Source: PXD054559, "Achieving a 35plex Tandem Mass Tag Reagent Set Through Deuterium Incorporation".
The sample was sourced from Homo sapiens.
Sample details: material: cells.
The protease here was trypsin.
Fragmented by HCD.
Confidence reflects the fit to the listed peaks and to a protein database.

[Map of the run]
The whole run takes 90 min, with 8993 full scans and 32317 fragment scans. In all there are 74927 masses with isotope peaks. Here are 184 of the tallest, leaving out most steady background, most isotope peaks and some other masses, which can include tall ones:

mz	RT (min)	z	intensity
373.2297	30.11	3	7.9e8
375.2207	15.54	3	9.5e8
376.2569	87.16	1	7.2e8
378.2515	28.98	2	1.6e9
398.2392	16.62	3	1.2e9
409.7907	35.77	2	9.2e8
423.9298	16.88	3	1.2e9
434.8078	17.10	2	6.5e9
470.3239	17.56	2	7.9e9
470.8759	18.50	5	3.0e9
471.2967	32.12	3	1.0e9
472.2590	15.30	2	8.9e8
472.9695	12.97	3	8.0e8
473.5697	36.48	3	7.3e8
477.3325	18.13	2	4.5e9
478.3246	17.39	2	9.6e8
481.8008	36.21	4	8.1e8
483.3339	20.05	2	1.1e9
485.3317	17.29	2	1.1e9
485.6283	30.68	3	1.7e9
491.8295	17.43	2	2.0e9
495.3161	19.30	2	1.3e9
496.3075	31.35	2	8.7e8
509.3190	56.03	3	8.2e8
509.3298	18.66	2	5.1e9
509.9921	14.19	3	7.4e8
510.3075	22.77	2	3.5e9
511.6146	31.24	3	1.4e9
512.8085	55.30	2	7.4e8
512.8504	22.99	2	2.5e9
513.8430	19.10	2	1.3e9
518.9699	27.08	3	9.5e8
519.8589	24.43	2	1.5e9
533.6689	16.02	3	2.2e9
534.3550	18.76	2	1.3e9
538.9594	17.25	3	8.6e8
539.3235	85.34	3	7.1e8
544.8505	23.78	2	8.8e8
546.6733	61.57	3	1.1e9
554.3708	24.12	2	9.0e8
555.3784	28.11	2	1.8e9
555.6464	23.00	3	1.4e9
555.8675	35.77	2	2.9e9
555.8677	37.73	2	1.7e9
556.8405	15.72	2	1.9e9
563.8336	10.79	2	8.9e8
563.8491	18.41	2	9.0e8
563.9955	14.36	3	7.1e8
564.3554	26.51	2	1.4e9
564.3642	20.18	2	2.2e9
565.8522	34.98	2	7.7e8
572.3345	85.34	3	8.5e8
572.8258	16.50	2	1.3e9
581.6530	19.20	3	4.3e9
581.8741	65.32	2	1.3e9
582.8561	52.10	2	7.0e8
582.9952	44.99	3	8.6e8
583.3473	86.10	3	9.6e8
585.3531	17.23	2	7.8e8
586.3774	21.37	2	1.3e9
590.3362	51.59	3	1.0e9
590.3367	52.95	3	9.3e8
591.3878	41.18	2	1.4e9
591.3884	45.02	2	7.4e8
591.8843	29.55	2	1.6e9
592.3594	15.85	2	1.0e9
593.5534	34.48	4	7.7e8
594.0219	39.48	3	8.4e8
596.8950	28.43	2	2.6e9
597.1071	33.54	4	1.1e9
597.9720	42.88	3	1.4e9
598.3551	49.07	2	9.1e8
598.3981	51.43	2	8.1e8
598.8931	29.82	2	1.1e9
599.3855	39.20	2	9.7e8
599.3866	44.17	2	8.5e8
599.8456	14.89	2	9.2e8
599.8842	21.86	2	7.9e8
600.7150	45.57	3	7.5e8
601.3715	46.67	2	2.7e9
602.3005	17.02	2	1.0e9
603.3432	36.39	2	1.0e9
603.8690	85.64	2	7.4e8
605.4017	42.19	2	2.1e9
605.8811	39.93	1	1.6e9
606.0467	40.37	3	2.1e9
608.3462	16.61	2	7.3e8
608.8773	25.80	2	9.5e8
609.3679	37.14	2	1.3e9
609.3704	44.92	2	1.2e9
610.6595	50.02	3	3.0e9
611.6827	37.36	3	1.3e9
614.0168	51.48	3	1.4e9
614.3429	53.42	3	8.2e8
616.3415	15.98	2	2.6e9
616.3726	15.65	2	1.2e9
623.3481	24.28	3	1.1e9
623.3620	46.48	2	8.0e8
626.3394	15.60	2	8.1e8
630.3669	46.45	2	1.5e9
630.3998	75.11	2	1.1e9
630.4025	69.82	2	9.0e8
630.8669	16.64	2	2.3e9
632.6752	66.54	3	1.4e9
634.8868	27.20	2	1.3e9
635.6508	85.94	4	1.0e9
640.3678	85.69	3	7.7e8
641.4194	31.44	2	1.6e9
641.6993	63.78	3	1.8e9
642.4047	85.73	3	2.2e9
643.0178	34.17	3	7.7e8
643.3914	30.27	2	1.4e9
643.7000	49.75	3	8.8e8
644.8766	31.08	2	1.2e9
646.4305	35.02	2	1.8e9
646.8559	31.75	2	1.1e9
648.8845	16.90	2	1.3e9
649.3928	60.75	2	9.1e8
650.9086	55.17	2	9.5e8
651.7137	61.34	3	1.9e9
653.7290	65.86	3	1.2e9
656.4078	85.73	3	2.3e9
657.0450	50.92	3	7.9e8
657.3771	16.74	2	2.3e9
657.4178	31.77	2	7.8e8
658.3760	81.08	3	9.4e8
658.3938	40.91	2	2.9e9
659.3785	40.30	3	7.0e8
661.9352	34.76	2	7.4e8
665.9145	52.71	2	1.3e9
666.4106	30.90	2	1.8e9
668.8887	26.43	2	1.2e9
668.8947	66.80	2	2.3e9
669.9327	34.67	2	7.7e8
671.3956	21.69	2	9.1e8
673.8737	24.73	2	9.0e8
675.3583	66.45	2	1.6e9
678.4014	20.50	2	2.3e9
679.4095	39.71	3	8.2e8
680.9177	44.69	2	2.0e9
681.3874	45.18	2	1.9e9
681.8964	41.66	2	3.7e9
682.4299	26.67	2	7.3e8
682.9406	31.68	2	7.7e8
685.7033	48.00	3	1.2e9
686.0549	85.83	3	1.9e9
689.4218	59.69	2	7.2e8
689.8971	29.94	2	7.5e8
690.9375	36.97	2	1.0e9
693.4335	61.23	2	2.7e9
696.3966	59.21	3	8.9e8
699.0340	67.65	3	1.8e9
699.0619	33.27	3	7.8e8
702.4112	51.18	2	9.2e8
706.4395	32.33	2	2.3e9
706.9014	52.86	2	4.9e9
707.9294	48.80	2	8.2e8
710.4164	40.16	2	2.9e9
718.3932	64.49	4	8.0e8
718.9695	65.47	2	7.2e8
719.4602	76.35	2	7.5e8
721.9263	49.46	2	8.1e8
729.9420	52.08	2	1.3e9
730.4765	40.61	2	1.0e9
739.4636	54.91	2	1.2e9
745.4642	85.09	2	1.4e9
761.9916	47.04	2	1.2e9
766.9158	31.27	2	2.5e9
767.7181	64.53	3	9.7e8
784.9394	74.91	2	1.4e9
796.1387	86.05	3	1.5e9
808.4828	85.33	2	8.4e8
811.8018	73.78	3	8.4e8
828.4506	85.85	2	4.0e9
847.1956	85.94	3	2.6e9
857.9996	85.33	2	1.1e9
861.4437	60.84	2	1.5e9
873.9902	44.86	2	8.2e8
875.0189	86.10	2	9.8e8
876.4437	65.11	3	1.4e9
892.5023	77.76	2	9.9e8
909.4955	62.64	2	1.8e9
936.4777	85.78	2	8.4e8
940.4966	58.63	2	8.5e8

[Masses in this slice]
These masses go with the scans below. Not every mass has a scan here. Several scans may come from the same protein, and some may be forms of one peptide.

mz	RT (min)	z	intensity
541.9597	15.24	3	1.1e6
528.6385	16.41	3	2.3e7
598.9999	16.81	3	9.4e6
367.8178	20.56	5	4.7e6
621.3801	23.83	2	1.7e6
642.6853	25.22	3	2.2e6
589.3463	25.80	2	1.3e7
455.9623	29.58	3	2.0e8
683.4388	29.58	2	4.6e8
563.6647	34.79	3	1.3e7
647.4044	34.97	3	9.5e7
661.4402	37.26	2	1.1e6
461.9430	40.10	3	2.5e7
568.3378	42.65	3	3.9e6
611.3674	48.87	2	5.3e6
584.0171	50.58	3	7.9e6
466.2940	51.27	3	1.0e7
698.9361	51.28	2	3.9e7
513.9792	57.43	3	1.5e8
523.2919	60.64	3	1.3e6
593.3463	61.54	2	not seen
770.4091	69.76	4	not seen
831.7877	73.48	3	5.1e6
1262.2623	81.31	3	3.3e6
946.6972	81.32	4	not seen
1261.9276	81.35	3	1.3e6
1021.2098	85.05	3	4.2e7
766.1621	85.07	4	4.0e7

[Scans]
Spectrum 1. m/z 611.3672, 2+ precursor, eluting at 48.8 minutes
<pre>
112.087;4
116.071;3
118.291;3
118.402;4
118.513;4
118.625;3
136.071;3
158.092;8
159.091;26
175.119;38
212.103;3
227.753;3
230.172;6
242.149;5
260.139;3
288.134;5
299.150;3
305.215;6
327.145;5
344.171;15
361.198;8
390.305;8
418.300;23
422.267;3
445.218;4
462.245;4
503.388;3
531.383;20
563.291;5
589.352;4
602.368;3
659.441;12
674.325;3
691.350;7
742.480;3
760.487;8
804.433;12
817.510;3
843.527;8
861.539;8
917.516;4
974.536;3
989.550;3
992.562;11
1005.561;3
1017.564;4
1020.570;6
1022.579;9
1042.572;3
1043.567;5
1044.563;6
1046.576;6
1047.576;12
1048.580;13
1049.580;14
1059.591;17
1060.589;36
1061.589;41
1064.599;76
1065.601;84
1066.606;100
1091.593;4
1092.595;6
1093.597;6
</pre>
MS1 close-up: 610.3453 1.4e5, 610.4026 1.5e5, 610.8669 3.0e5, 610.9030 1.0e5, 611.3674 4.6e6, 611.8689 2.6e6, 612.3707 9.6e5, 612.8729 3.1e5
Best hit: [+304.2071]-LIQTTWR 0.99
From: Abnormal spindle-like microcephaly-associated protein (ASPM, Q8IZT6)
Marked peaks:
Imm-R-NH3: 112.09
y_1-NH3: 158.09
Imm-W: 159.09
y_1: 175.12
whole tag: 305.22
y_2-NH3: 344.17
y_2: 361.20
a_1: 390.31
b_1: 418.30
y_3-NH3: 445.22
y_3: 462.25
a_2: 503.39
b_2: 531.38
y_4: 563.29
precursor-H2O^2: 602.37
b_3: 659.44
y_5-NH3: 674.33
y_5: 691.35
b_4-H2O: 742.48
b_4: 760.49
y_6: 804.43
b_5-H2O: 843.53
b_5: 861.54

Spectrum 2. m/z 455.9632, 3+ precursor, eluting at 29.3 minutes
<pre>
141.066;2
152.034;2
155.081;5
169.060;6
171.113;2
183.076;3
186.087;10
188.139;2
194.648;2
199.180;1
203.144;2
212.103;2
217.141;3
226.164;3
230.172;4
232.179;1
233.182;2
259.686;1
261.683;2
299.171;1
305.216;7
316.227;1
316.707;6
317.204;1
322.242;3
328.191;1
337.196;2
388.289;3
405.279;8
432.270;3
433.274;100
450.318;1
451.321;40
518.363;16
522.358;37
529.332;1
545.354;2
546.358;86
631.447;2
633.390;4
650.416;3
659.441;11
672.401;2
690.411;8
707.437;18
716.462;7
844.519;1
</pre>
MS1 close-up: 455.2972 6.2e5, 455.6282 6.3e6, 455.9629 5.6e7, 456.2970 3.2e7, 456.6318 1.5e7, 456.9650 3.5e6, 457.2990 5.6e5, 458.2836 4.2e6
Best hit: [+304.2071]-QIIGQAK[+304.2071] 0.99
From: Cytochrome c oxidase subunit NDUFA4 (NDUFA4, O00483)
Marked peaks:
int. IG: 171.11
int. GQ: 186.09
y_1^2: 226.16
y_2^2: 261.68
int. IGQ: 299.17
whole tag: 305.22
a_1: 405.28
b_1: 433.27
y_1: 451.32
a_2: 518.36
y_2: 522.36
b_2-NH3: 529.33
b_2: 546.36
a_3: 631.45
y_3-NH3: 633.39
y_3: 650.42
b_3: 659.44
y_4-NH3: 690.41
y_4: 707.44
b_4: 716.46
b_5: 844.52

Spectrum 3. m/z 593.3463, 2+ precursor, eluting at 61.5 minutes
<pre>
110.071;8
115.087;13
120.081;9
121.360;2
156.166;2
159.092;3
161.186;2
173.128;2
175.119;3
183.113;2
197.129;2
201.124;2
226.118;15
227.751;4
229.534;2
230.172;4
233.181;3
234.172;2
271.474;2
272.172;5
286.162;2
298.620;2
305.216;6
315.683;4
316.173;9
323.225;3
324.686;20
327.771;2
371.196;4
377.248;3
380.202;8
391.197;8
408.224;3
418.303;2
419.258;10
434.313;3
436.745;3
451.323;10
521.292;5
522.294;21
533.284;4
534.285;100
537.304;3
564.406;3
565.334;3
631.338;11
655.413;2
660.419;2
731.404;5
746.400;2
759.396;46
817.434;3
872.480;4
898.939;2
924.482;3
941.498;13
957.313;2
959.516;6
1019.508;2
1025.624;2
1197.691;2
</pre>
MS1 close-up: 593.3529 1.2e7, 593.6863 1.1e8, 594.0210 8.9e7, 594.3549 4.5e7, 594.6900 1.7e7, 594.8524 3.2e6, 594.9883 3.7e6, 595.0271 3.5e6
Best hit: no peptide assigned

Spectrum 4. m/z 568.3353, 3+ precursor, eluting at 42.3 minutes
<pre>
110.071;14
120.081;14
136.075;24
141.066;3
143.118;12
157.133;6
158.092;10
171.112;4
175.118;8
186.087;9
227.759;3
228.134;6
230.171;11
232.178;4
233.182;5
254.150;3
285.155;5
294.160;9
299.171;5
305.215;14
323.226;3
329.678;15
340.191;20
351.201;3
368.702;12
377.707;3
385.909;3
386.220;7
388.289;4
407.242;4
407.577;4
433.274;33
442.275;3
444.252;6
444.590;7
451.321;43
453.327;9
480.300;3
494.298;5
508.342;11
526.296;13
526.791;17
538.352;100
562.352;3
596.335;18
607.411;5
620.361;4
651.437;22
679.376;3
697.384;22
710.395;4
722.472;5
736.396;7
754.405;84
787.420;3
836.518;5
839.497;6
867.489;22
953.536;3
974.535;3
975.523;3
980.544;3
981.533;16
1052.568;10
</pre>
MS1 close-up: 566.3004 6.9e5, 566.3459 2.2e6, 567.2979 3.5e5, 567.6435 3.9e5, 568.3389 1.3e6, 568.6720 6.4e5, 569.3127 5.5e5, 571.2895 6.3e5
Best hit: [+304.2071]-QYTGINAISK[+304.2071] 0.99
From: Actin-related protein 3 (ACTR3, P61158)
Marked peaks:
Imm-Y: 136.08
int. GI-CO: 143.12
int. NA-CO: 158.09
int. GI: 171.11
int. NA: 186.09
int. IN: 228.13
int. GIN: 285.16
int. INA: 299.17
whole tag: 305.22
b_1: 433.27
y_1: 451.32
y_2: 538.35
b_2: 596.34
y_3: 651.44
b_3-H2O: 679.38
b_3: 697.38
y_4: 722.47
b_4-H2O: 736.40
b_4: 754.41
y_5: 836.52
a_5: 839.50
b_5: 867.49
a_6: 953.54
b_6: 981.53
b_7: 1052.57

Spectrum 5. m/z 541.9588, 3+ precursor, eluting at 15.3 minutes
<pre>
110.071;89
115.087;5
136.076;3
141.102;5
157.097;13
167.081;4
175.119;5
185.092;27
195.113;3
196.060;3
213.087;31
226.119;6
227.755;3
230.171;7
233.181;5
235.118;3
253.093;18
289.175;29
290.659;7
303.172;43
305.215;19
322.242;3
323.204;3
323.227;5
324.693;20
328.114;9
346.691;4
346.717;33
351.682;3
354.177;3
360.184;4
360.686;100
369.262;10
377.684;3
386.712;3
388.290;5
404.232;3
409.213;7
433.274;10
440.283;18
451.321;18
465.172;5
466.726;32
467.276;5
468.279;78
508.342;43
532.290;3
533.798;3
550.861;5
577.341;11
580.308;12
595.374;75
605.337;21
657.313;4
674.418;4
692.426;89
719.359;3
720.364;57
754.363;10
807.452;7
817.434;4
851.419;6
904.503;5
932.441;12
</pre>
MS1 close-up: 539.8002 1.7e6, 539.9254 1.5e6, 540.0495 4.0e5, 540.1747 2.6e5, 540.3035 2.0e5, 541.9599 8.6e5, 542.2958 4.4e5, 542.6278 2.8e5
Best hit: [+304.2071]-YHDPDPSGK[+304.2071] 0.99
From: Transportin-3 (TNPO3, Q9Y5L0)
Marked peaks:
Imm-H: 110.07
Imm-Y: 136.08
int. PS-CO: 157.10
int. PS-H2O: 167.08
int. PS: 185.09
int. DP: 213.09
int. HD: 253.09
b_2^2: 303.17
whole tag: 305.22
int. DPD: 328.11
y_4^2: 346.72
b_3-H2O^2: 351.68
b_3^2: 360.69
y_5^2: 404.23
b_4^2: 409.21
a_1: 440.28
y_1: 451.32
int. HDPD: 465.17
b_5^2: 466.73
b_1: 468.28
y_2: 508.34
a_2: 577.34
y_3: 595.37
b_2: 605.34
y_4-H2O: 674.42
y_4: 692.43
b_3: 720.36
y_5: 807.45
y_6: 904.50
b_5: 932.44

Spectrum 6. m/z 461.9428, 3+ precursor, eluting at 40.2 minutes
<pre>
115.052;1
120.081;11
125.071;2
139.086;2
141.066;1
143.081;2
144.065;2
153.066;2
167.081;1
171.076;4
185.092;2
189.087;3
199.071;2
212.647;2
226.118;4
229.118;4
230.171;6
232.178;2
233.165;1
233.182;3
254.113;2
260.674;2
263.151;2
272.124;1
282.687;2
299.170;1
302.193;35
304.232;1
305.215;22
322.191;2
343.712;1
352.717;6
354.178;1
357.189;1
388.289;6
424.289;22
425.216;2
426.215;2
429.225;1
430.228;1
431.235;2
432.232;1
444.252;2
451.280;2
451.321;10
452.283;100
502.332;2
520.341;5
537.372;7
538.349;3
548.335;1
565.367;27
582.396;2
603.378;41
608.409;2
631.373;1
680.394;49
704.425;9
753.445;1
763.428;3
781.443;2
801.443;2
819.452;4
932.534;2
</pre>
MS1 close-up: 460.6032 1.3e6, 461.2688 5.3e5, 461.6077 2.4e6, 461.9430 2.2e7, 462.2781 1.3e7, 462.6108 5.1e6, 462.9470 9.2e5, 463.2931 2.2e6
Best hit: [+304.2071]-QVATDNK[+304.2071] 0.90
From: Rho guanine nucleotide exchange factor 12 (ARHGEF12, Q9NZN5)
Marked peaks:
whole tag: 305.22
y_1: 451.32
y_2-NH3: 548.34
y_2: 565.37
b_3: 603.38
y_3: 680.39
b_4: 704.43
y_4-H2O: 763.43
y_4: 781.44
b_5-H2O: 801.44
b_5: 819.45

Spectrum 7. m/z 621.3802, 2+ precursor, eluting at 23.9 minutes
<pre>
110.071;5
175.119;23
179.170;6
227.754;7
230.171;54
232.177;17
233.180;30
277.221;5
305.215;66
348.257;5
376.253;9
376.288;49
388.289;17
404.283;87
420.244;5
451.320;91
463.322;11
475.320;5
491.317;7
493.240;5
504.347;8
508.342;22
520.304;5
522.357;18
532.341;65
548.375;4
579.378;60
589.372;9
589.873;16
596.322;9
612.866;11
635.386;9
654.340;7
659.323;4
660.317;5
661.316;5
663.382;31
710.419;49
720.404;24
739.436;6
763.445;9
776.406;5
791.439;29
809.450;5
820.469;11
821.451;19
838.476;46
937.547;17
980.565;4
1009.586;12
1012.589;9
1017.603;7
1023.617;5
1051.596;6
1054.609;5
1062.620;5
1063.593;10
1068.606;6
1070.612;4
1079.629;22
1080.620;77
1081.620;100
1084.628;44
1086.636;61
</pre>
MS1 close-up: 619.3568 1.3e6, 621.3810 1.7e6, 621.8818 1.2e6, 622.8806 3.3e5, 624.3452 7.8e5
Best hit: [+304.2071]-AVGMGAK[+304.2071] 0.99
From: Ephrin type-A receptor 2 (EPHA2, P29317)
Marked peaks:
whole tag: 305.22
a_1: 348.26
b_1: 376.25
y_1: 451.32
b_2: 475.32
a_3: 504.35
y_2: 522.36
b_3: 532.34
y_3: 579.38
precursor-NH3^2: 612.87
a_4: 635.39
b_4: 663.38
y_4: 710.42
b_5: 720.40
a_6: 763.45
b_6: 791.44

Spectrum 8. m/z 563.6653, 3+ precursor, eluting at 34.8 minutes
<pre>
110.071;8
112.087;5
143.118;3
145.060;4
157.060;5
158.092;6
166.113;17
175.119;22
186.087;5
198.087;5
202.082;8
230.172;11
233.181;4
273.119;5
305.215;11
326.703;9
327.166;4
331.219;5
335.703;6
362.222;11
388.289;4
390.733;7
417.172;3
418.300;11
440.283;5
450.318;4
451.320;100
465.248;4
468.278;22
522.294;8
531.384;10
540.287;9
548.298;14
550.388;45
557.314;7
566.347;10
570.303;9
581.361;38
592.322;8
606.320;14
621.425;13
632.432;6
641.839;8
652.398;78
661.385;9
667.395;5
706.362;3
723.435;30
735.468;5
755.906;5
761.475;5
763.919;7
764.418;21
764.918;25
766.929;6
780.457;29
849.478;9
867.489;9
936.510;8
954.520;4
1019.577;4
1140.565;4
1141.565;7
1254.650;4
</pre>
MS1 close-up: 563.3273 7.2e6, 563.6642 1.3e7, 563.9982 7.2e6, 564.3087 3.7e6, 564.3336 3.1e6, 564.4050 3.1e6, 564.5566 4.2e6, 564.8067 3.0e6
Best hit: [+304.2071]-YLAAGSSNAVK[+304.2071] 0.99
From: Rab-like protein 3 (RABL3, Q5HYI8)
Marked peaks:
int. GS: 145.06
int. NA-CO: 158.09
int. NA: 186.09
int. SN: 202.08
int. SNA: 273.12
whole tag: 305.22
a_1: 440.28
y_1: 451.32
b_1: 468.28
y_2: 550.39
b_2: 581.36
y_3: 621.43
b_3: 652.40
b_4: 723.44
y_4: 735.47
b_5: 780.46
b_6-H2O: 849.48
b_6: 867.49
b_7-H2O: 936.51
b_7: 954.52
y_8-H2O: 1019.58

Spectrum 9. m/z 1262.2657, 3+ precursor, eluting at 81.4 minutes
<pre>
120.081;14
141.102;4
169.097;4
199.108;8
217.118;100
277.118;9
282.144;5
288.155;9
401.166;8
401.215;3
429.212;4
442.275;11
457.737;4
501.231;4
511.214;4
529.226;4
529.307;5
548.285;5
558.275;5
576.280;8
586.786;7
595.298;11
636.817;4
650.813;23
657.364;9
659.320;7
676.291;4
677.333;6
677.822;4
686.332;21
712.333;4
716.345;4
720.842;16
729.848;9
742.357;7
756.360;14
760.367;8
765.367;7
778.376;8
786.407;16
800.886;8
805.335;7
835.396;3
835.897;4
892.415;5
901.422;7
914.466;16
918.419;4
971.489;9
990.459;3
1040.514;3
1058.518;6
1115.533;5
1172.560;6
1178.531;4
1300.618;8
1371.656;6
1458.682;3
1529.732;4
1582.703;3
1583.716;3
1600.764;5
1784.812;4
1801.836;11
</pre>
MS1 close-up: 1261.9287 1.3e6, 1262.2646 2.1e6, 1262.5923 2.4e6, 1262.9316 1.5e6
Best hit: [+304.2071]-HSQEQGSGGQASAASNPPSFFTTPTSDGAFELAPT as its M+1 isotope 0.99
From: Dual specificity protein phosphatase 9 (DUSP9, Q99956)
Marked peaks:
Imm-F: 120.08
int. AP-CO: 141.10
int. AP: 169.10
y_2-H2O: 199.11
y_2: 217.12
int. FE: 277.12
int. PPS: 282.14
y_3: 288.16
int. PTSD: 401.17
int. PPSF: 429.21
b_1: 442.28
b_5^2: 457.74
int. PTSDGA: 529.23
b_2: 529.31
b_8^2: 558.28
int. PPSFF: 576.28
b_9^2: 586.79
b_10^2: 650.81
b_3: 657.36
b_11-H2O^2: 677.33
b_11-NH3^2: 677.82
b_11^2: 686.33
b_12-H2O^2: 720.84
b_12^2: 729.85
b_13-H2O^2: 756.36
b_13^2: 765.37
b_4: 786.41
b_14^2: 800.89
b_15-H2O^2: 835.40
b_15-H2O^2+i: 835.90
b_16-H2O^2: 892.42
b_16^2: 901.42
b_5: 914.47
b_6: 971.49
b_7-H2O: 1040.51
b_7: 1058.52
b_8: 1115.53
b_9: 1172.56
b_10: 1300.62
b_11: 1371.66
b_12: 1458.68
b_13: 1529.73
b_14: 1600.76
b_16-NH3: 1784.81
b_16: 1801.84

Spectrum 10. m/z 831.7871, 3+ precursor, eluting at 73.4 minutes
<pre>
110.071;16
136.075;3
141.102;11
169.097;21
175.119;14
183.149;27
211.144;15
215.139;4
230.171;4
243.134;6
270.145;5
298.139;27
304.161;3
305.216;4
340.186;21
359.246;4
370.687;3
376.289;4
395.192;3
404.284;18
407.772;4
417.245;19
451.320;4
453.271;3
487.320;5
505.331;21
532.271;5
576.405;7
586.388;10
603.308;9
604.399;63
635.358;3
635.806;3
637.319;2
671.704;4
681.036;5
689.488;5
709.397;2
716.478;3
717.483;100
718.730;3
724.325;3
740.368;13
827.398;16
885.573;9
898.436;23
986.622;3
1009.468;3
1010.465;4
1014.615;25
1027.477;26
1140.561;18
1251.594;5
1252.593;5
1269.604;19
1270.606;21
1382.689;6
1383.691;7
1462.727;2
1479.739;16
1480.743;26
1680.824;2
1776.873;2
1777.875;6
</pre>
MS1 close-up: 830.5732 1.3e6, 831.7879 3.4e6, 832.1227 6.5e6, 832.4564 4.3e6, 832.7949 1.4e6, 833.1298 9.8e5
Best hit: [+304.2071]-VTVLPAEPIEIEASHADIER 0.99
From: Ras association domain-containing protein 8 (RASSF8, Q8NHQ8)
Marked peaks:
Imm-H: 110.07
int. PA-CO: 141.10
int. PA: 169.10
y_1: 175.12
int. LP-CO: 183.15
int. LP: 211.14
int. IE-CO: 215.14
int. IE: 243.13
int. PAE: 298.14
y_2: 304.16
whole tag: 305.22
int. EPI: 340.19
y_6^2: 370.69
a_1: 376.29
int. PAEP: 395.19
b_1: 404.28
y_3: 417.25
int. PIEI: 453.27
b_2-H2O: 487.32
b_2: 505.33
y_4: 532.27
a_3: 576.41
b_3-H2O: 586.39
y_5: 603.31
b_3: 604.40
int. PAEPIE: 637.32
a_4: 689.49
b_4: 717.48
y_6: 740.37
y_7: 827.40
b_6: 885.57
y_8: 898.44
a_7: 986.62
y_9-H2O: 1009.47
y_9-H2O+i: 1010.47
b_7: 1014.62
y_9: 1027.48
y_10: 1140.56
y_11-H2O: 1251.59
y_11-H2O+i: 1252.59
y_11: 1269.60
y_11+i: 1270.61
y_12: 1382.69
y_12+i: 1383.69
y_13-NH3: 1462.73
y_13: 1479.74
y_13+i: 1480.74
y_16: 1776.87

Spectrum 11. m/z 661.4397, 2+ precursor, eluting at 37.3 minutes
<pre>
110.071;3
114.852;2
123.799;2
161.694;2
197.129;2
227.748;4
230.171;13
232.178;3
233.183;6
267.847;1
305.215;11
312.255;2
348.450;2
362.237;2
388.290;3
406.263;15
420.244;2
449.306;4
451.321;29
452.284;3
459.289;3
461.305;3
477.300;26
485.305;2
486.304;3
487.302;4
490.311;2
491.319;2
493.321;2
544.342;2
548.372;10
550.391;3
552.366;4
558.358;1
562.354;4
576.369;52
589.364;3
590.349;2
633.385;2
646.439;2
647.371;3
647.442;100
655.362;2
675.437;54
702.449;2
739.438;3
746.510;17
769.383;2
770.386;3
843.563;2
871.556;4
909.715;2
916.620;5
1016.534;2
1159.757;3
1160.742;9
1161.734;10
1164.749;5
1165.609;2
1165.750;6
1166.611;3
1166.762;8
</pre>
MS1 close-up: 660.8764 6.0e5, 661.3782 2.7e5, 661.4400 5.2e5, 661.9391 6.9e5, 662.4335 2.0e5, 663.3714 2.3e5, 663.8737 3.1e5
Best hit: [+304.2071]-TVAVPVK[+304.2071] 0.50; or [+304.2071]-TAVVPVK[+304.2071] 0.40
The peaks leave doubt about the order of one residue pair.
From: Transmembrane protein 132D (TMEM132D, Q14C87), if the peptide is right
Marked peaks, assuming the first:
int. VP: 197.13
whole tag: 305.22
b_1: 406.26
y_1: 451.32
a_3: 548.37
y_2: 550.39
b_3-H2O: 558.36
b_3: 576.37
y_3: 647.44
b_4: 675.44
y_4: 746.51
a_6: 843.56
b_6: 871.56
y_6: 916.62

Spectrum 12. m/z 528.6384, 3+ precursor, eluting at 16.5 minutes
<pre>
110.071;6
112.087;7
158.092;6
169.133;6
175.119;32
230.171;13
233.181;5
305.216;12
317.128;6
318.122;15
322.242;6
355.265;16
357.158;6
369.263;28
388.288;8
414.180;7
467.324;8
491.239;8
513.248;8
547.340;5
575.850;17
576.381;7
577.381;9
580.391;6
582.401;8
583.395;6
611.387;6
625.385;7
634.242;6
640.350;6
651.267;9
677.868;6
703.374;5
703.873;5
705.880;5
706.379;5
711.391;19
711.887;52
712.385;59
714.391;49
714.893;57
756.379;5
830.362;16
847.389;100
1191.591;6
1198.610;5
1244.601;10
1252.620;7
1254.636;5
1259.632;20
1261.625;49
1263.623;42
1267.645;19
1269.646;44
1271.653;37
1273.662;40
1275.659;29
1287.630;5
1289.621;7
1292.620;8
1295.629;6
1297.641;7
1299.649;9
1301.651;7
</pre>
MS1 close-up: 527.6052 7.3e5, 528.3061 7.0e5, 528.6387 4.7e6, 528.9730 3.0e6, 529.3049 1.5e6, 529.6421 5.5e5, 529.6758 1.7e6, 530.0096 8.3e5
Best hit: [+304.2071]-K[+304.2071]PVC[+57.0215]GVC[+57.0215]R 0.99
From: E3 ubiquitin-protein ligase RNF114 (RNF114, Q9Y508)
Marked peaks:
Imm-R-NH3: 112.09
y_1-NH3: 158.09
y_1: 175.12
whole tag: 305.22
int. VC[+57.0215]G: 317.13
y_2-NH3: 318.12
int. PVC[+57.0215]: 357.16
b_1^2: 369.26
int. PVC[+57.0215]G: 414.18
b_3^2: 467.32
y_4: 491.24
int. PVC[+57.0215]GV: 513.25
b_4^2: 547.34
b_5^2: 575.85
b_6^2: 625.39
y_5-NH3: 634.24
y_5: 651.27
y_7-NH3: 830.36
y_7: 847.39

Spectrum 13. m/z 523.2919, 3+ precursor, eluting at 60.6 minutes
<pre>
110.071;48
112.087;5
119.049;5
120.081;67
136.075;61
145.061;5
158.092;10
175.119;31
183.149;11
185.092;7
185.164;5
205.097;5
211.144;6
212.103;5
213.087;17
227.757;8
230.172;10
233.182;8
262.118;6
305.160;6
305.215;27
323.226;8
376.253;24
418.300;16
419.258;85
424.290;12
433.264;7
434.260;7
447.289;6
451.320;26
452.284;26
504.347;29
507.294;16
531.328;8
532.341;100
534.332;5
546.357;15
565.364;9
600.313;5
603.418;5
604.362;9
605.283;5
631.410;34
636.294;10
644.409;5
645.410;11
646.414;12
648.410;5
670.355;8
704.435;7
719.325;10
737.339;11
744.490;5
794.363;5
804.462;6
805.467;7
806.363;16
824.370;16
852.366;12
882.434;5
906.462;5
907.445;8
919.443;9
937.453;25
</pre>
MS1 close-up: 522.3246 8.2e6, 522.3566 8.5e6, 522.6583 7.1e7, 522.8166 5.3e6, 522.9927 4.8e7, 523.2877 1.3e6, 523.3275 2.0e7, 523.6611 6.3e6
Best hit: [+304.2071]-NIVLSGGST[-18.0106]MFR 0.55; or [+304.2071]-NIVLSGGS[-18.0106]TMFR 0.30; or anything else 0.15
The site of the modification is ambiguous.
From: Actin-related protein 3 (ACTR3, P61158)
Marked peaks, assuming the first:
Imm-R-NH3: 112.09
Imm-F: 120.08
int. SG: 145.06
y_1-NH3: 158.09
y_1: 175.12
y_2-NH3: 305.16
whole tag: 305.22
b_1: 419.26
a_2: 504.35
b_2: 532.34
a_3: 603.42
y_5-H2O: 605.28
b_3: 631.41
y_7-H2O: 719.33
y_7: 737.34
b_4: 744.49
y_8-H2O: 806.36
y_8: 824.37
y_9-H2O: 919.44
y_9: 937.45

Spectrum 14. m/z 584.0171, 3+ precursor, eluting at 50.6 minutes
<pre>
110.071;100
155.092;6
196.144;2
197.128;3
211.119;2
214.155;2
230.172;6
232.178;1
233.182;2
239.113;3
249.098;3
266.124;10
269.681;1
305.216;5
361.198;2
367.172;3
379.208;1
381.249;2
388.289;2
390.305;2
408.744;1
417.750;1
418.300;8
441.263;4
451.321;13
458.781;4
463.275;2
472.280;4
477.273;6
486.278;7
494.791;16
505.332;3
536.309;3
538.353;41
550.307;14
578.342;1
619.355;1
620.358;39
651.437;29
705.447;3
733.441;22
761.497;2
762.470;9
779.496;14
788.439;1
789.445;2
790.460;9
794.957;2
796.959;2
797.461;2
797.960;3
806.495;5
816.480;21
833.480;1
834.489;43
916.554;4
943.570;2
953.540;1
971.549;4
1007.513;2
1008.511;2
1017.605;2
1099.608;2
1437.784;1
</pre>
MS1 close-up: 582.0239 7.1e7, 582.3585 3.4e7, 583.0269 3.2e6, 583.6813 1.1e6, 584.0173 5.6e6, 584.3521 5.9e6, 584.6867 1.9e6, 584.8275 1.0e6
Best hit: [+304.2071]-LSDLTHQISK[+304.2071] 0.99
From: Peroxiredoxin-4 (PRDX4, Q13162)
Marked peaks:
Imm-H: 110.07
int. TH-CO: 211.12
int. TH: 239.11
int. HQ: 266.12
y_2^2: 269.68
whole tag: 305.22
int. THQ: 367.17
int. HQI: 379.21
y_4-H2O^2: 381.25
a_1: 390.31
b_1: 418.30
y_1: 451.32
y_5^2: 458.78
b_6-H2O^2: 477.27
b_6^2: 486.28
b_2: 505.33
y_2: 538.35
b_7^2: 550.31
precursor-NH3^3: 578.34
b_3: 620.36
y_3: 651.44
a_4: 705.45
b_4: 733.44
y_4-NH3: 762.47
y_4: 779.50
a_5: 806.50
b_5-H2O: 816.48
b_5: 834.49
y_5: 916.55
b_6-H2O: 953.54
b_6: 971.55
y_6: 1017.61
b_7: 1099.61

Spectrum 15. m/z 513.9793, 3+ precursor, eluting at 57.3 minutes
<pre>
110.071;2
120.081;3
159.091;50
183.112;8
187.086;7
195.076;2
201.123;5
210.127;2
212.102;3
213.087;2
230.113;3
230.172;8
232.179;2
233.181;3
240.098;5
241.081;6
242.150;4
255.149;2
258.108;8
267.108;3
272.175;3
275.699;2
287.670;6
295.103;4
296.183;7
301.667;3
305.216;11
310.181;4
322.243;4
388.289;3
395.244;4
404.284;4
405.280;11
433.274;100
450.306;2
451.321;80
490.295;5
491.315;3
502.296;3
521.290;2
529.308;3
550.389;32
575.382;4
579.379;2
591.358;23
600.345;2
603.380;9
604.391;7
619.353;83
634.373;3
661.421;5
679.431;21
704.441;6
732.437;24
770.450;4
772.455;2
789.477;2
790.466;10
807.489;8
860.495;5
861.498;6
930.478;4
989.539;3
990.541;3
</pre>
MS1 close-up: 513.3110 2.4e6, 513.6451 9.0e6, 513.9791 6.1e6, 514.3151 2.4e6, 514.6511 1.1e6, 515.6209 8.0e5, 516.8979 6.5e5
Best hit: [+304.2071]-QWLQEVK[+304.2071] as its M+1 isotope 0.85; or [+304.2071]-GVVTEAEVK[+304.2071] 0.10
Another sequence also explains some of the peaks.
From: Aspartate aminotransferase, mitochondrial (GOT2, P00505)
Marked peaks, assuming the first:
Imm-W: 159.09
int. QE-CO: 230.11
int. QE-H2O: 240.10
int. LQ: 242.15
int. QE: 258.11
y_2^2: 275.70
whole tag: 305.22
y_4-H2O^2: 395.24
a_1: 405.28
b_1: 433.27
y_1: 451.32
y_2: 550.39
a_2: 591.36
b_2: 619.35
y_3-H2O: 661.42
y_3: 679.43
a_3: 704.44
b_3: 732.44
y_4-H2O: 789.48
y_4-NH3: 790.47
y_4: 807.49
b_4: 860.50
b_4+i: 861.50
b_5: 989.54
b_5+i: 990.54

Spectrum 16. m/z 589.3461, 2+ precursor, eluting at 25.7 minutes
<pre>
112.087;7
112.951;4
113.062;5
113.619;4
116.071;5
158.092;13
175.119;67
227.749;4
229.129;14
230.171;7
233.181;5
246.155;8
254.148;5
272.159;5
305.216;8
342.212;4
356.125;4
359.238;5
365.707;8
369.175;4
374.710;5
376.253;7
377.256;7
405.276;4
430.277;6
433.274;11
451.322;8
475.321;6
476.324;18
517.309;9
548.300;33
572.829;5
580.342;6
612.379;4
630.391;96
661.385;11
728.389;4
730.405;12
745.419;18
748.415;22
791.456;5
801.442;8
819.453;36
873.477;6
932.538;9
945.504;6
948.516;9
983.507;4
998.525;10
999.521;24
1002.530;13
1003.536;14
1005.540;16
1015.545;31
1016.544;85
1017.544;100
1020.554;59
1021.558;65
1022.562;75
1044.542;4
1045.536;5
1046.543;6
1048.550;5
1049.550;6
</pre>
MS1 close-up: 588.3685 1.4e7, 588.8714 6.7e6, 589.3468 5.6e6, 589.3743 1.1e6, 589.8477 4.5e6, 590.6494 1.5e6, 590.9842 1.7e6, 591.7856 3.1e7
Best hit: [+304.2071]-QDLSAIAR 0.99
From: COP9 signalosome complex subunit 7a (COPS7A, Q9UBW8)
Marked peaks:
Imm-R-NH3: 112.09
y_1-NH3: 158.09
y_1: 175.12
y_2-NH3: 229.13
y_2: 246.16
int. LSA-H2O: 254.15
int. LSA: 272.16
whole tag: 305.22
y_3-NH3: 342.21
y_3: 359.24
a_1: 405.28
y_4: 430.28
b_1: 433.27
y_5: 517.31
b_2: 548.30
precursor-H2O^2: 580.34
y_6-H2O: 612.38
y_6: 630.39
b_3: 661.39
y_7-NH3: 728.39
b_4-H2O: 730.41
y_7: 745.42
b_4: 748.42
a_5: 791.46
b_5-H2O: 801.44
b_5: 819.45
b_6: 932.54

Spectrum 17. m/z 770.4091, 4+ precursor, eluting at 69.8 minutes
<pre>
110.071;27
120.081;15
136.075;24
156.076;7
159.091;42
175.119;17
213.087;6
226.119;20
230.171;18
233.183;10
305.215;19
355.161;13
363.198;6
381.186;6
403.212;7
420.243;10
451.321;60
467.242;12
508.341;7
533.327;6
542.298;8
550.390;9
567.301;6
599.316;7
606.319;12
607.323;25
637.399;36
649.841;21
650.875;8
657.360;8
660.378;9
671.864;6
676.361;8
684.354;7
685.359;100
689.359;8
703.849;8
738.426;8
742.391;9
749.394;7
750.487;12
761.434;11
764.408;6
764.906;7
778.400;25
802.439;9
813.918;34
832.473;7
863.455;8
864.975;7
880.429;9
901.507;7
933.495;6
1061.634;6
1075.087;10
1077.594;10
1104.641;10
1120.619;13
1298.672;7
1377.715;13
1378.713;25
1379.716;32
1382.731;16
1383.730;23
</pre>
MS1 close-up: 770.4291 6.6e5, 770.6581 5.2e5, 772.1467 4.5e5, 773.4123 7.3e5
Best hit: [+304.2071]-NRPPGAADNTAWAVM[+15.9949]TPQELWK[+304.2071] as its M+1 isotope 0.95
From: Clustered mitochondria protein homolog (CLUH, O75153)
Marked peaks:
Imm-W: 159.09
int. PGA: 226.12
whole tag: 305.22
int. PQE: 355.16
y_1: 451.32
b_8^2: 542.30
b_9^2: 599.32
y_2: 637.40
b_10^2: 649.84
b_11-H2O^2: 676.36
b_11^2: 685.36
y_3: 750.49
b_12^2: 778.40
b_13^2: 813.92
b_14^2: 863.46
y_6: 1104.64
b_10: 1298.67

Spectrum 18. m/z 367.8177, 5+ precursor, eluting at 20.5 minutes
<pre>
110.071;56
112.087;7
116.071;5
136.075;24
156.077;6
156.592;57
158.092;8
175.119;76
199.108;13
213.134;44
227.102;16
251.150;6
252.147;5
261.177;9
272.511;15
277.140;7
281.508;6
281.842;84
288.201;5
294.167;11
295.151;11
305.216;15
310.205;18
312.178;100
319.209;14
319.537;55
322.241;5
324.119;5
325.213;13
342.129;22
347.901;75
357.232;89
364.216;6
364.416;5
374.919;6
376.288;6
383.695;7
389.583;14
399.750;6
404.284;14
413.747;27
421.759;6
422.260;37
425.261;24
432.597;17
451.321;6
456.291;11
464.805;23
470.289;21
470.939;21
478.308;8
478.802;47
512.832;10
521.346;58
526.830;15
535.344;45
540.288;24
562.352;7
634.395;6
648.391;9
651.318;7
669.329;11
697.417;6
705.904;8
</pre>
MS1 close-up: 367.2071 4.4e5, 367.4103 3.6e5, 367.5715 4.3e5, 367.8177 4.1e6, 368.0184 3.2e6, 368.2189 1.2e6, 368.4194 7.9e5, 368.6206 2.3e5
Best hit: [+304.2071]-RRPELIPEDLHR 0.99
From: Rho guanine nucleotide exchange factor 12 (ARHGEF12, Q9NZN5)
Marked peaks:
Imm-H: 110.07
Imm-R-NH3: 112.09
y_2^2: 156.59
y_1-NH3: 158.09
y_1: 175.12
int. PE-CO: 199.11
y_3^2: 213.13
int. PE: 227.10
int. LH: 251.15
b_4^3: 281.84
y_2-H2O: 294.17
y_2-NH3: 295.15
whole tag: 305.22
y_2: 312.18
b_5^3: 319.54
int. PED-H2O: 324.12
int. PED: 342.13
b_6^3: 357.23
precursor-H2O^5: 364.22
precursor-NH3^5: 364.42
y_6^2: 383.70
b_7^3: 389.58
b_4-NH3^2: 413.75
b_4^2: 422.26
y_3: 425.26
b_8^3: 432.60
b_5-NH3^2: 470.29
b_9^3: 470.94
b_5^2: 478.80
b_6-NH3^2: 526.83
b_6^2: 535.34
y_4: 540.29
b_8^2: 648.39
y_5-H2O: 651.32
y_5: 669.33
b_9^2: 705.90

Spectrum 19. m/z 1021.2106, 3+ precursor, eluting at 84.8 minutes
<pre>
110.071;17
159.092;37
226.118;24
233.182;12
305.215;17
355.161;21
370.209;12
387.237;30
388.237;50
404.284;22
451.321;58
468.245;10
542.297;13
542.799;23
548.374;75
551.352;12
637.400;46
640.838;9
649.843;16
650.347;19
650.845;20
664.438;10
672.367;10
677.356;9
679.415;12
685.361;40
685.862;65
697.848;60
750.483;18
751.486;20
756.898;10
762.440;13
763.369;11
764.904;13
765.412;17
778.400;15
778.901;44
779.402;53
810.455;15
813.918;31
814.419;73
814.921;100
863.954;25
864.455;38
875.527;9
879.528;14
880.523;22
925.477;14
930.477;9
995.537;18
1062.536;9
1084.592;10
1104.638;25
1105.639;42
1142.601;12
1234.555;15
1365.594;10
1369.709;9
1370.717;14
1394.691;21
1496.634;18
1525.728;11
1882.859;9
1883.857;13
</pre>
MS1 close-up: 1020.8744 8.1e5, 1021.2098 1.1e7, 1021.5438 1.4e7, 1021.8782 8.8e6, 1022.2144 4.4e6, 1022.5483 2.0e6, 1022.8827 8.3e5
Best hit: [+304.2071]-NRPPGAADNTAWAVMTPQELWK[+304.2071] 0.90
From: Clustered mitochondria protein homolog (CLUH, O75153)
Marked peaks:
Imm-W: 159.09
int. PGA: 226.12
whole tag: 305.22
int. PQE: 355.16
y_1: 451.32
int. PQEL: 468.25
b_8^2: 542.30
y_2: 637.40
b_10-H2O^2: 640.84
b_10^2: 649.84
b_10^2+i: 650.35
b_10^2+2i: 650.85
b_11^2: 685.36
b_11^2+i: 685.86
y_3: 750.48
b_12^2: 778.40
b_13^2: 813.92
y_4: 879.53
y_6: 1104.64
b_11: 1369.71
b_11+i: 1370.72

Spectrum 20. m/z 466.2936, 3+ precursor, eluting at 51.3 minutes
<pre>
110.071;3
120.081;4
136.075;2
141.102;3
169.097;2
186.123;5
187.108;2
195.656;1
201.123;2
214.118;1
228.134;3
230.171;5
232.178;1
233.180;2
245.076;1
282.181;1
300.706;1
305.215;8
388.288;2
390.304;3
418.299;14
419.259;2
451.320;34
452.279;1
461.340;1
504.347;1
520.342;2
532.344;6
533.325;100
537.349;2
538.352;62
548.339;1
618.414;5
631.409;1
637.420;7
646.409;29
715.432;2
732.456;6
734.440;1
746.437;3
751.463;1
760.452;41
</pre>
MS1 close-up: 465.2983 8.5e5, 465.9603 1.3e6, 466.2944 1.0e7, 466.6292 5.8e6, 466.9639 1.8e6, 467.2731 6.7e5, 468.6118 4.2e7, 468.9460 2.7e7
Best hit: [+304.2071]-LDINVSK[+304.2071] 0.99
From: DNA primase small subunit (PRIM1, P49642)
Marked peaks:
int. VS-H2O: 169.10
int. NV-CO: 186.12
int. VS: 187.11
int. NV: 214.12
int. IN: 228.13
whole tag: 305.22
a_1: 390.30
b_1: 418.30
y_1: 451.32
y_2-H2O: 520.34
b_2: 533.33
y_2: 538.35
a_3: 618.41
y_3: 637.42
b_3: 646.41
a_4: 732.46
y_4-NH3: 734.44
y_4: 751.46
b_4: 760.45

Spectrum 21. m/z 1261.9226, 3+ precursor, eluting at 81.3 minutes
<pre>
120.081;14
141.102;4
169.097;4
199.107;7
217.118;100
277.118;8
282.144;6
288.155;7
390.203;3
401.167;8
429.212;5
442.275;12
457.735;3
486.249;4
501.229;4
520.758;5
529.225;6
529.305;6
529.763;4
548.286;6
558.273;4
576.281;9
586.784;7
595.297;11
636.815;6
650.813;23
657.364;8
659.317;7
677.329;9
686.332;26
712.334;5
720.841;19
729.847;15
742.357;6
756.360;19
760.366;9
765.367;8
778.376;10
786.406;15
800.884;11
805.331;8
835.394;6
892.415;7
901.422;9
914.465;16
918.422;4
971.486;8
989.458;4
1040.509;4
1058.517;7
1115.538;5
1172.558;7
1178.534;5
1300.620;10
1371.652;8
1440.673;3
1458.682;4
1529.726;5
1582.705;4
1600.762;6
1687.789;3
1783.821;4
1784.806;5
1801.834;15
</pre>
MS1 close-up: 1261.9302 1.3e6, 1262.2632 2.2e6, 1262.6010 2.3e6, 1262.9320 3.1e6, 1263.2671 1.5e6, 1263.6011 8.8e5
Best hit: [+304.2071]-HSQEQGSGGQASAASNPPSFFTTPTSDGAFELAPT 0.99
From: Dual specificity protein phosphatase 9 (DUSP9, Q99956)
Marked peaks:
Imm-F: 120.08
int. AP-CO: 141.10
int. AP: 169.10
y_2-H2O: 199.11
y_2: 217.12
int. FE: 277.12
int. PPS: 282.14
y_3: 288.16
int. FEL: 390.20
int. PTSD: 401.17
int. PPSF: 429.21
b_1: 442.28
b_5^2: 457.74
b_6^2: 486.25
b_7-H2O^2: 520.76
int. PTSDGA: 529.23
b_2: 529.31
b_7^2: 529.76
b_8^2: 558.27
int. PPSFF: 576.28
b_9^2: 586.78
b_10^2: 650.81
b_3: 657.36
b_11-H2O^2: 677.33
b_11^2: 686.33
b_12-H2O^2: 720.84
b_12^2: 729.85
b_13-H2O^2: 756.36
b_13^2: 765.37
b_4: 786.41
b_14^2: 800.88
b_15-H2O^2: 835.39
b_16-H2O^2: 892.42
b_16^2: 901.42
b_5: 914.47
b_6: 971.49
y_10-H2O: 989.46
b_7-H2O: 1040.51
b_7: 1058.52
b_8: 1115.54
b_9: 1172.56
b_10: 1300.62
b_11: 1371.65
b_12-H2O: 1440.67
b_12: 1458.68
b_13: 1529.73
b_14: 1600.76
b_15: 1687.79
b_16-H2O: 1783.82
b_16-NH3: 1784.81
b_16: 1801.83

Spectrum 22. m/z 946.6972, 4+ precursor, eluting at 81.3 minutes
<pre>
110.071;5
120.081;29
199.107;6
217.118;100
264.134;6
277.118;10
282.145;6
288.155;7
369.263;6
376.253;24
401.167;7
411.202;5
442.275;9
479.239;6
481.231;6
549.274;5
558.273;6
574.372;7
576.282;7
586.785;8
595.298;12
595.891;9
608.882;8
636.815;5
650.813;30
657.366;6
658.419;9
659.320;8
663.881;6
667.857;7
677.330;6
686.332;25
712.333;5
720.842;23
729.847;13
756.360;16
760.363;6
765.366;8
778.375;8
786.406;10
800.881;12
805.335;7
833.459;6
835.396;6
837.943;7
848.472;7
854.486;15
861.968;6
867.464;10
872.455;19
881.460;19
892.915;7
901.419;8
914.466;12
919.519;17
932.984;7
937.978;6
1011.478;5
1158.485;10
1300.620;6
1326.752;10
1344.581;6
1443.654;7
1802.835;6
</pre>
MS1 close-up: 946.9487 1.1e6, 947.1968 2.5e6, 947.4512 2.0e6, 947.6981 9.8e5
The same neutral mass as scan 21, at another charge and at about the same time. Recurring here: that scan's b_10^2, b_11^2, b_12^2, b_13^2, b_14^2, b_16^2, y_2 and y_3.
Best hit: [+304.2071]-HSQEQGSGGQASAASNPPSFFTTPTSDGAFELAPT 0.90
From: Dual specificity protein phosphatase 9 (DUSP9, Q99956)
Marked peaks:
Imm-H: 110.07
Imm-F: 120.08
y_2-H2O: 199.11
y_2: 217.12
int. PPS-H2O: 264.13
int. FE: 277.12
int. PPS: 282.15
y_3: 288.16
int. PTSD: 401.17
b_1: 442.28
b_8-H2O^2: 549.27
b_8^2: 558.27
int. PPSFF: 576.28
b_9^2: 586.79
b_10^2: 650.81
b_3: 657.37
b_11-H2O^2: 677.33
b_11^2: 686.33
b_12-H2O^2: 720.84
b_12^2: 729.85
b_13-H2O^2: 756.36
b_13^2: 765.37
b_4: 786.41
b_14^2: 800.88
b_15-H2O^2: 835.40
b_16-NH3^2: 892.92
b_16^2: 901.42
b_5: 914.47
b_10: 1300.62

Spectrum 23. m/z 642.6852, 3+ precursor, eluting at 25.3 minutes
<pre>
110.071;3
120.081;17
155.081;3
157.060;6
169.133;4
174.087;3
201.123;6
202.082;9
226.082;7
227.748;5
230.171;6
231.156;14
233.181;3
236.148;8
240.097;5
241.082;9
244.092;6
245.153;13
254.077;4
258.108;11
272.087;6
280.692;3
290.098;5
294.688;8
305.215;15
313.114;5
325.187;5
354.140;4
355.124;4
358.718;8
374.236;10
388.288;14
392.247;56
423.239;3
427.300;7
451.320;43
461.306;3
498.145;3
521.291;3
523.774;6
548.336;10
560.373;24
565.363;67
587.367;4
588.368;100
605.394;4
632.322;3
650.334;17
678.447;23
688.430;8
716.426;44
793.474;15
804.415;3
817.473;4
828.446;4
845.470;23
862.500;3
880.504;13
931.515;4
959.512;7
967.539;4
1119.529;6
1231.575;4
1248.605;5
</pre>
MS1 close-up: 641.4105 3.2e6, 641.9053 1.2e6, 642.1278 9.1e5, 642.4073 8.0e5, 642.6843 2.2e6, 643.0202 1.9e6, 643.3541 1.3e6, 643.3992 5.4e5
Best hit: [+304.2071]-SPVQENSSDLNK[+304.2071] 0.99
From: Claudin domain-containing protein 1 (CLDND1, Q9NY35)
Marked peaks:
int. NS-CO: 174.09
int. NS: 202.08
int. EN-H2O: 226.08
int. QE-H2O: 240.10
int. EN: 244.09
int. QE: 258.11
int. SSD-H2O: 272.09
int. SSD: 290.10
whole tag: 305.22
int. PVQ: 325.19
b_1: 392.25
y_1: 451.32
a_2: 461.31
y_2-NH3: 548.34
a_3: 560.37
y_2: 565.36
b_3: 588.37
y_3: 678.45
a_4: 688.43
b_4: 716.43
y_4: 793.47
a_5: 817.47
b_5-NH3: 828.45
b_5: 845.47
y_5-H2O: 862.50
y_5: 880.50
a_6: 931.52
b_6: 959.51
y_6: 967.54
b_9-NH3: 1231.58
b_9: 1248.61

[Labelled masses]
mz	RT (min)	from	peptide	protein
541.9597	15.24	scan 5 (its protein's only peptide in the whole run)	[+304.2071]-YHDPDPSGK[+304.2071]	TNPO3 (rests on one peptide)
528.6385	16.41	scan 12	[+304.2071]-K[+304.2071]PVC[+57.0215]GVC[+57.0215]R	RNF114
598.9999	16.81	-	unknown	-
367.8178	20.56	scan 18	[+304.2071]-RRPELIPEDLHR	ARHGEF12
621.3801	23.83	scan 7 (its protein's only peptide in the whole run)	[+304.2071]-AVGMGAK[+304.2071]	EPHA2 (rests on one peptide)
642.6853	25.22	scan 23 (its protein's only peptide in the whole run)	[+304.2071]-SPVQENSSDLNK[+304.2071]	CLDND1 (rests on one peptide)
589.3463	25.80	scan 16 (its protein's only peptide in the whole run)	[+304.2071]-QDLSAIAR	COPS7A (rests on one peptide)
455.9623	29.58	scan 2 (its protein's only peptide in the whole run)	[+304.2071]-QIIGQAK[+304.2071]	NDUFA4 (rests on one peptide)
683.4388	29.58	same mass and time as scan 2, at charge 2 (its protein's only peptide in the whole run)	[+304.2071]-QIIGQAK[+304.2071]	NDUFA4 (rests on one peptide)
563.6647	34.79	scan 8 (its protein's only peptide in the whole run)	[+304.2071]-YLAAGSSNAVK[+304.2071]	RABL3 (rests on one peptide)
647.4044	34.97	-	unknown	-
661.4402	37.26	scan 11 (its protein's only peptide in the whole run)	[+304.2071]-TVAVPVK[+304.2071] (uncertain)	TMEM132D, if the peptide is right (rests on one peptide)
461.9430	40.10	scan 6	[+304.2071]-QVATDNK[+304.2071]	ARHGEF12
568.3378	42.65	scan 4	[+304.2071]-QYTGINAISK[+304.2071]	ACTR3
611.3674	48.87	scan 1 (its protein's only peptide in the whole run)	[+304.2071]-LIQTTWR	ASPM (rests on one peptide)
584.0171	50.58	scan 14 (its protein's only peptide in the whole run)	[+304.2071]-LSDLTHQISK[+304.2071]	PRDX4 (rests on one peptide)
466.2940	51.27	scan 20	[+304.2071]-LDINVSK[+304.2071]	PRIM1
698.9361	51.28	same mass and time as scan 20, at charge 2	[+304.2071]-LDINVSK[+304.2071]	PRIM1
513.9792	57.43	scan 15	[+304.2071]-QWLQEVK[+304.2071] as its M+1 isotope	GOT2
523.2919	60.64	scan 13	[+304.2071]-NIVLSGGST[-18.0106]MFR (site uncertain)	ACTR3
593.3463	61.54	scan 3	unknown	-
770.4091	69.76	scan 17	[+304.2071]-NRPPGAADNTAWAVM[+15.9949]TPQELWK[+304.2071] as its M+1 isotope	CLUH
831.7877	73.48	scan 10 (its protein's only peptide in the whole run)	[+304.2071]-VTVLPAEPIEIEASHADIER	RASSF8 (rests on one peptide)
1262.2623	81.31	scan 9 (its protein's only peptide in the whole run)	[+304.2071]-HSQEQGSGGQASAASNPPSFFTTPTSDGAFELAPT as its M+1 isotope	DUSP9 (rests on one peptide)
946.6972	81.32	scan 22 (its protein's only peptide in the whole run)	[+304.2071]-HSQEQGSGGQASAASNPPSFFTTPTSDGAFELAPT	DUSP9 (rests on one peptide)
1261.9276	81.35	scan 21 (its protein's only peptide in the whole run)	[+304.2071]-HSQEQGSGGQASAASNPPSFFTTPTSDGAFELAPT	DUSP9 (rests on one peptide)
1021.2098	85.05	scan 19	[+304.2071]-NRPPGAADNTAWAVMTPQELWK[+304.2071]	CLUH
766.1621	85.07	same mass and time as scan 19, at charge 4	[+304.2071]-NRPPGAADNTAWAVMTPQELWK[+304.2071]	CLUH

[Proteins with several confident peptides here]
- Scans 4 and 13: 2 peptides of Actin-related protein 3 (ACTR3, P61158). These scans cover residues 255-264 and 318-329 of its 418 residues.
- Scans 6 and 18: 2 peptides of Rho guanine nucleotide exchange factor 12 (ARHGEF12, Q9NZN5). These scans cover residues 451-462 and 1089-1095 of its 1544 residues.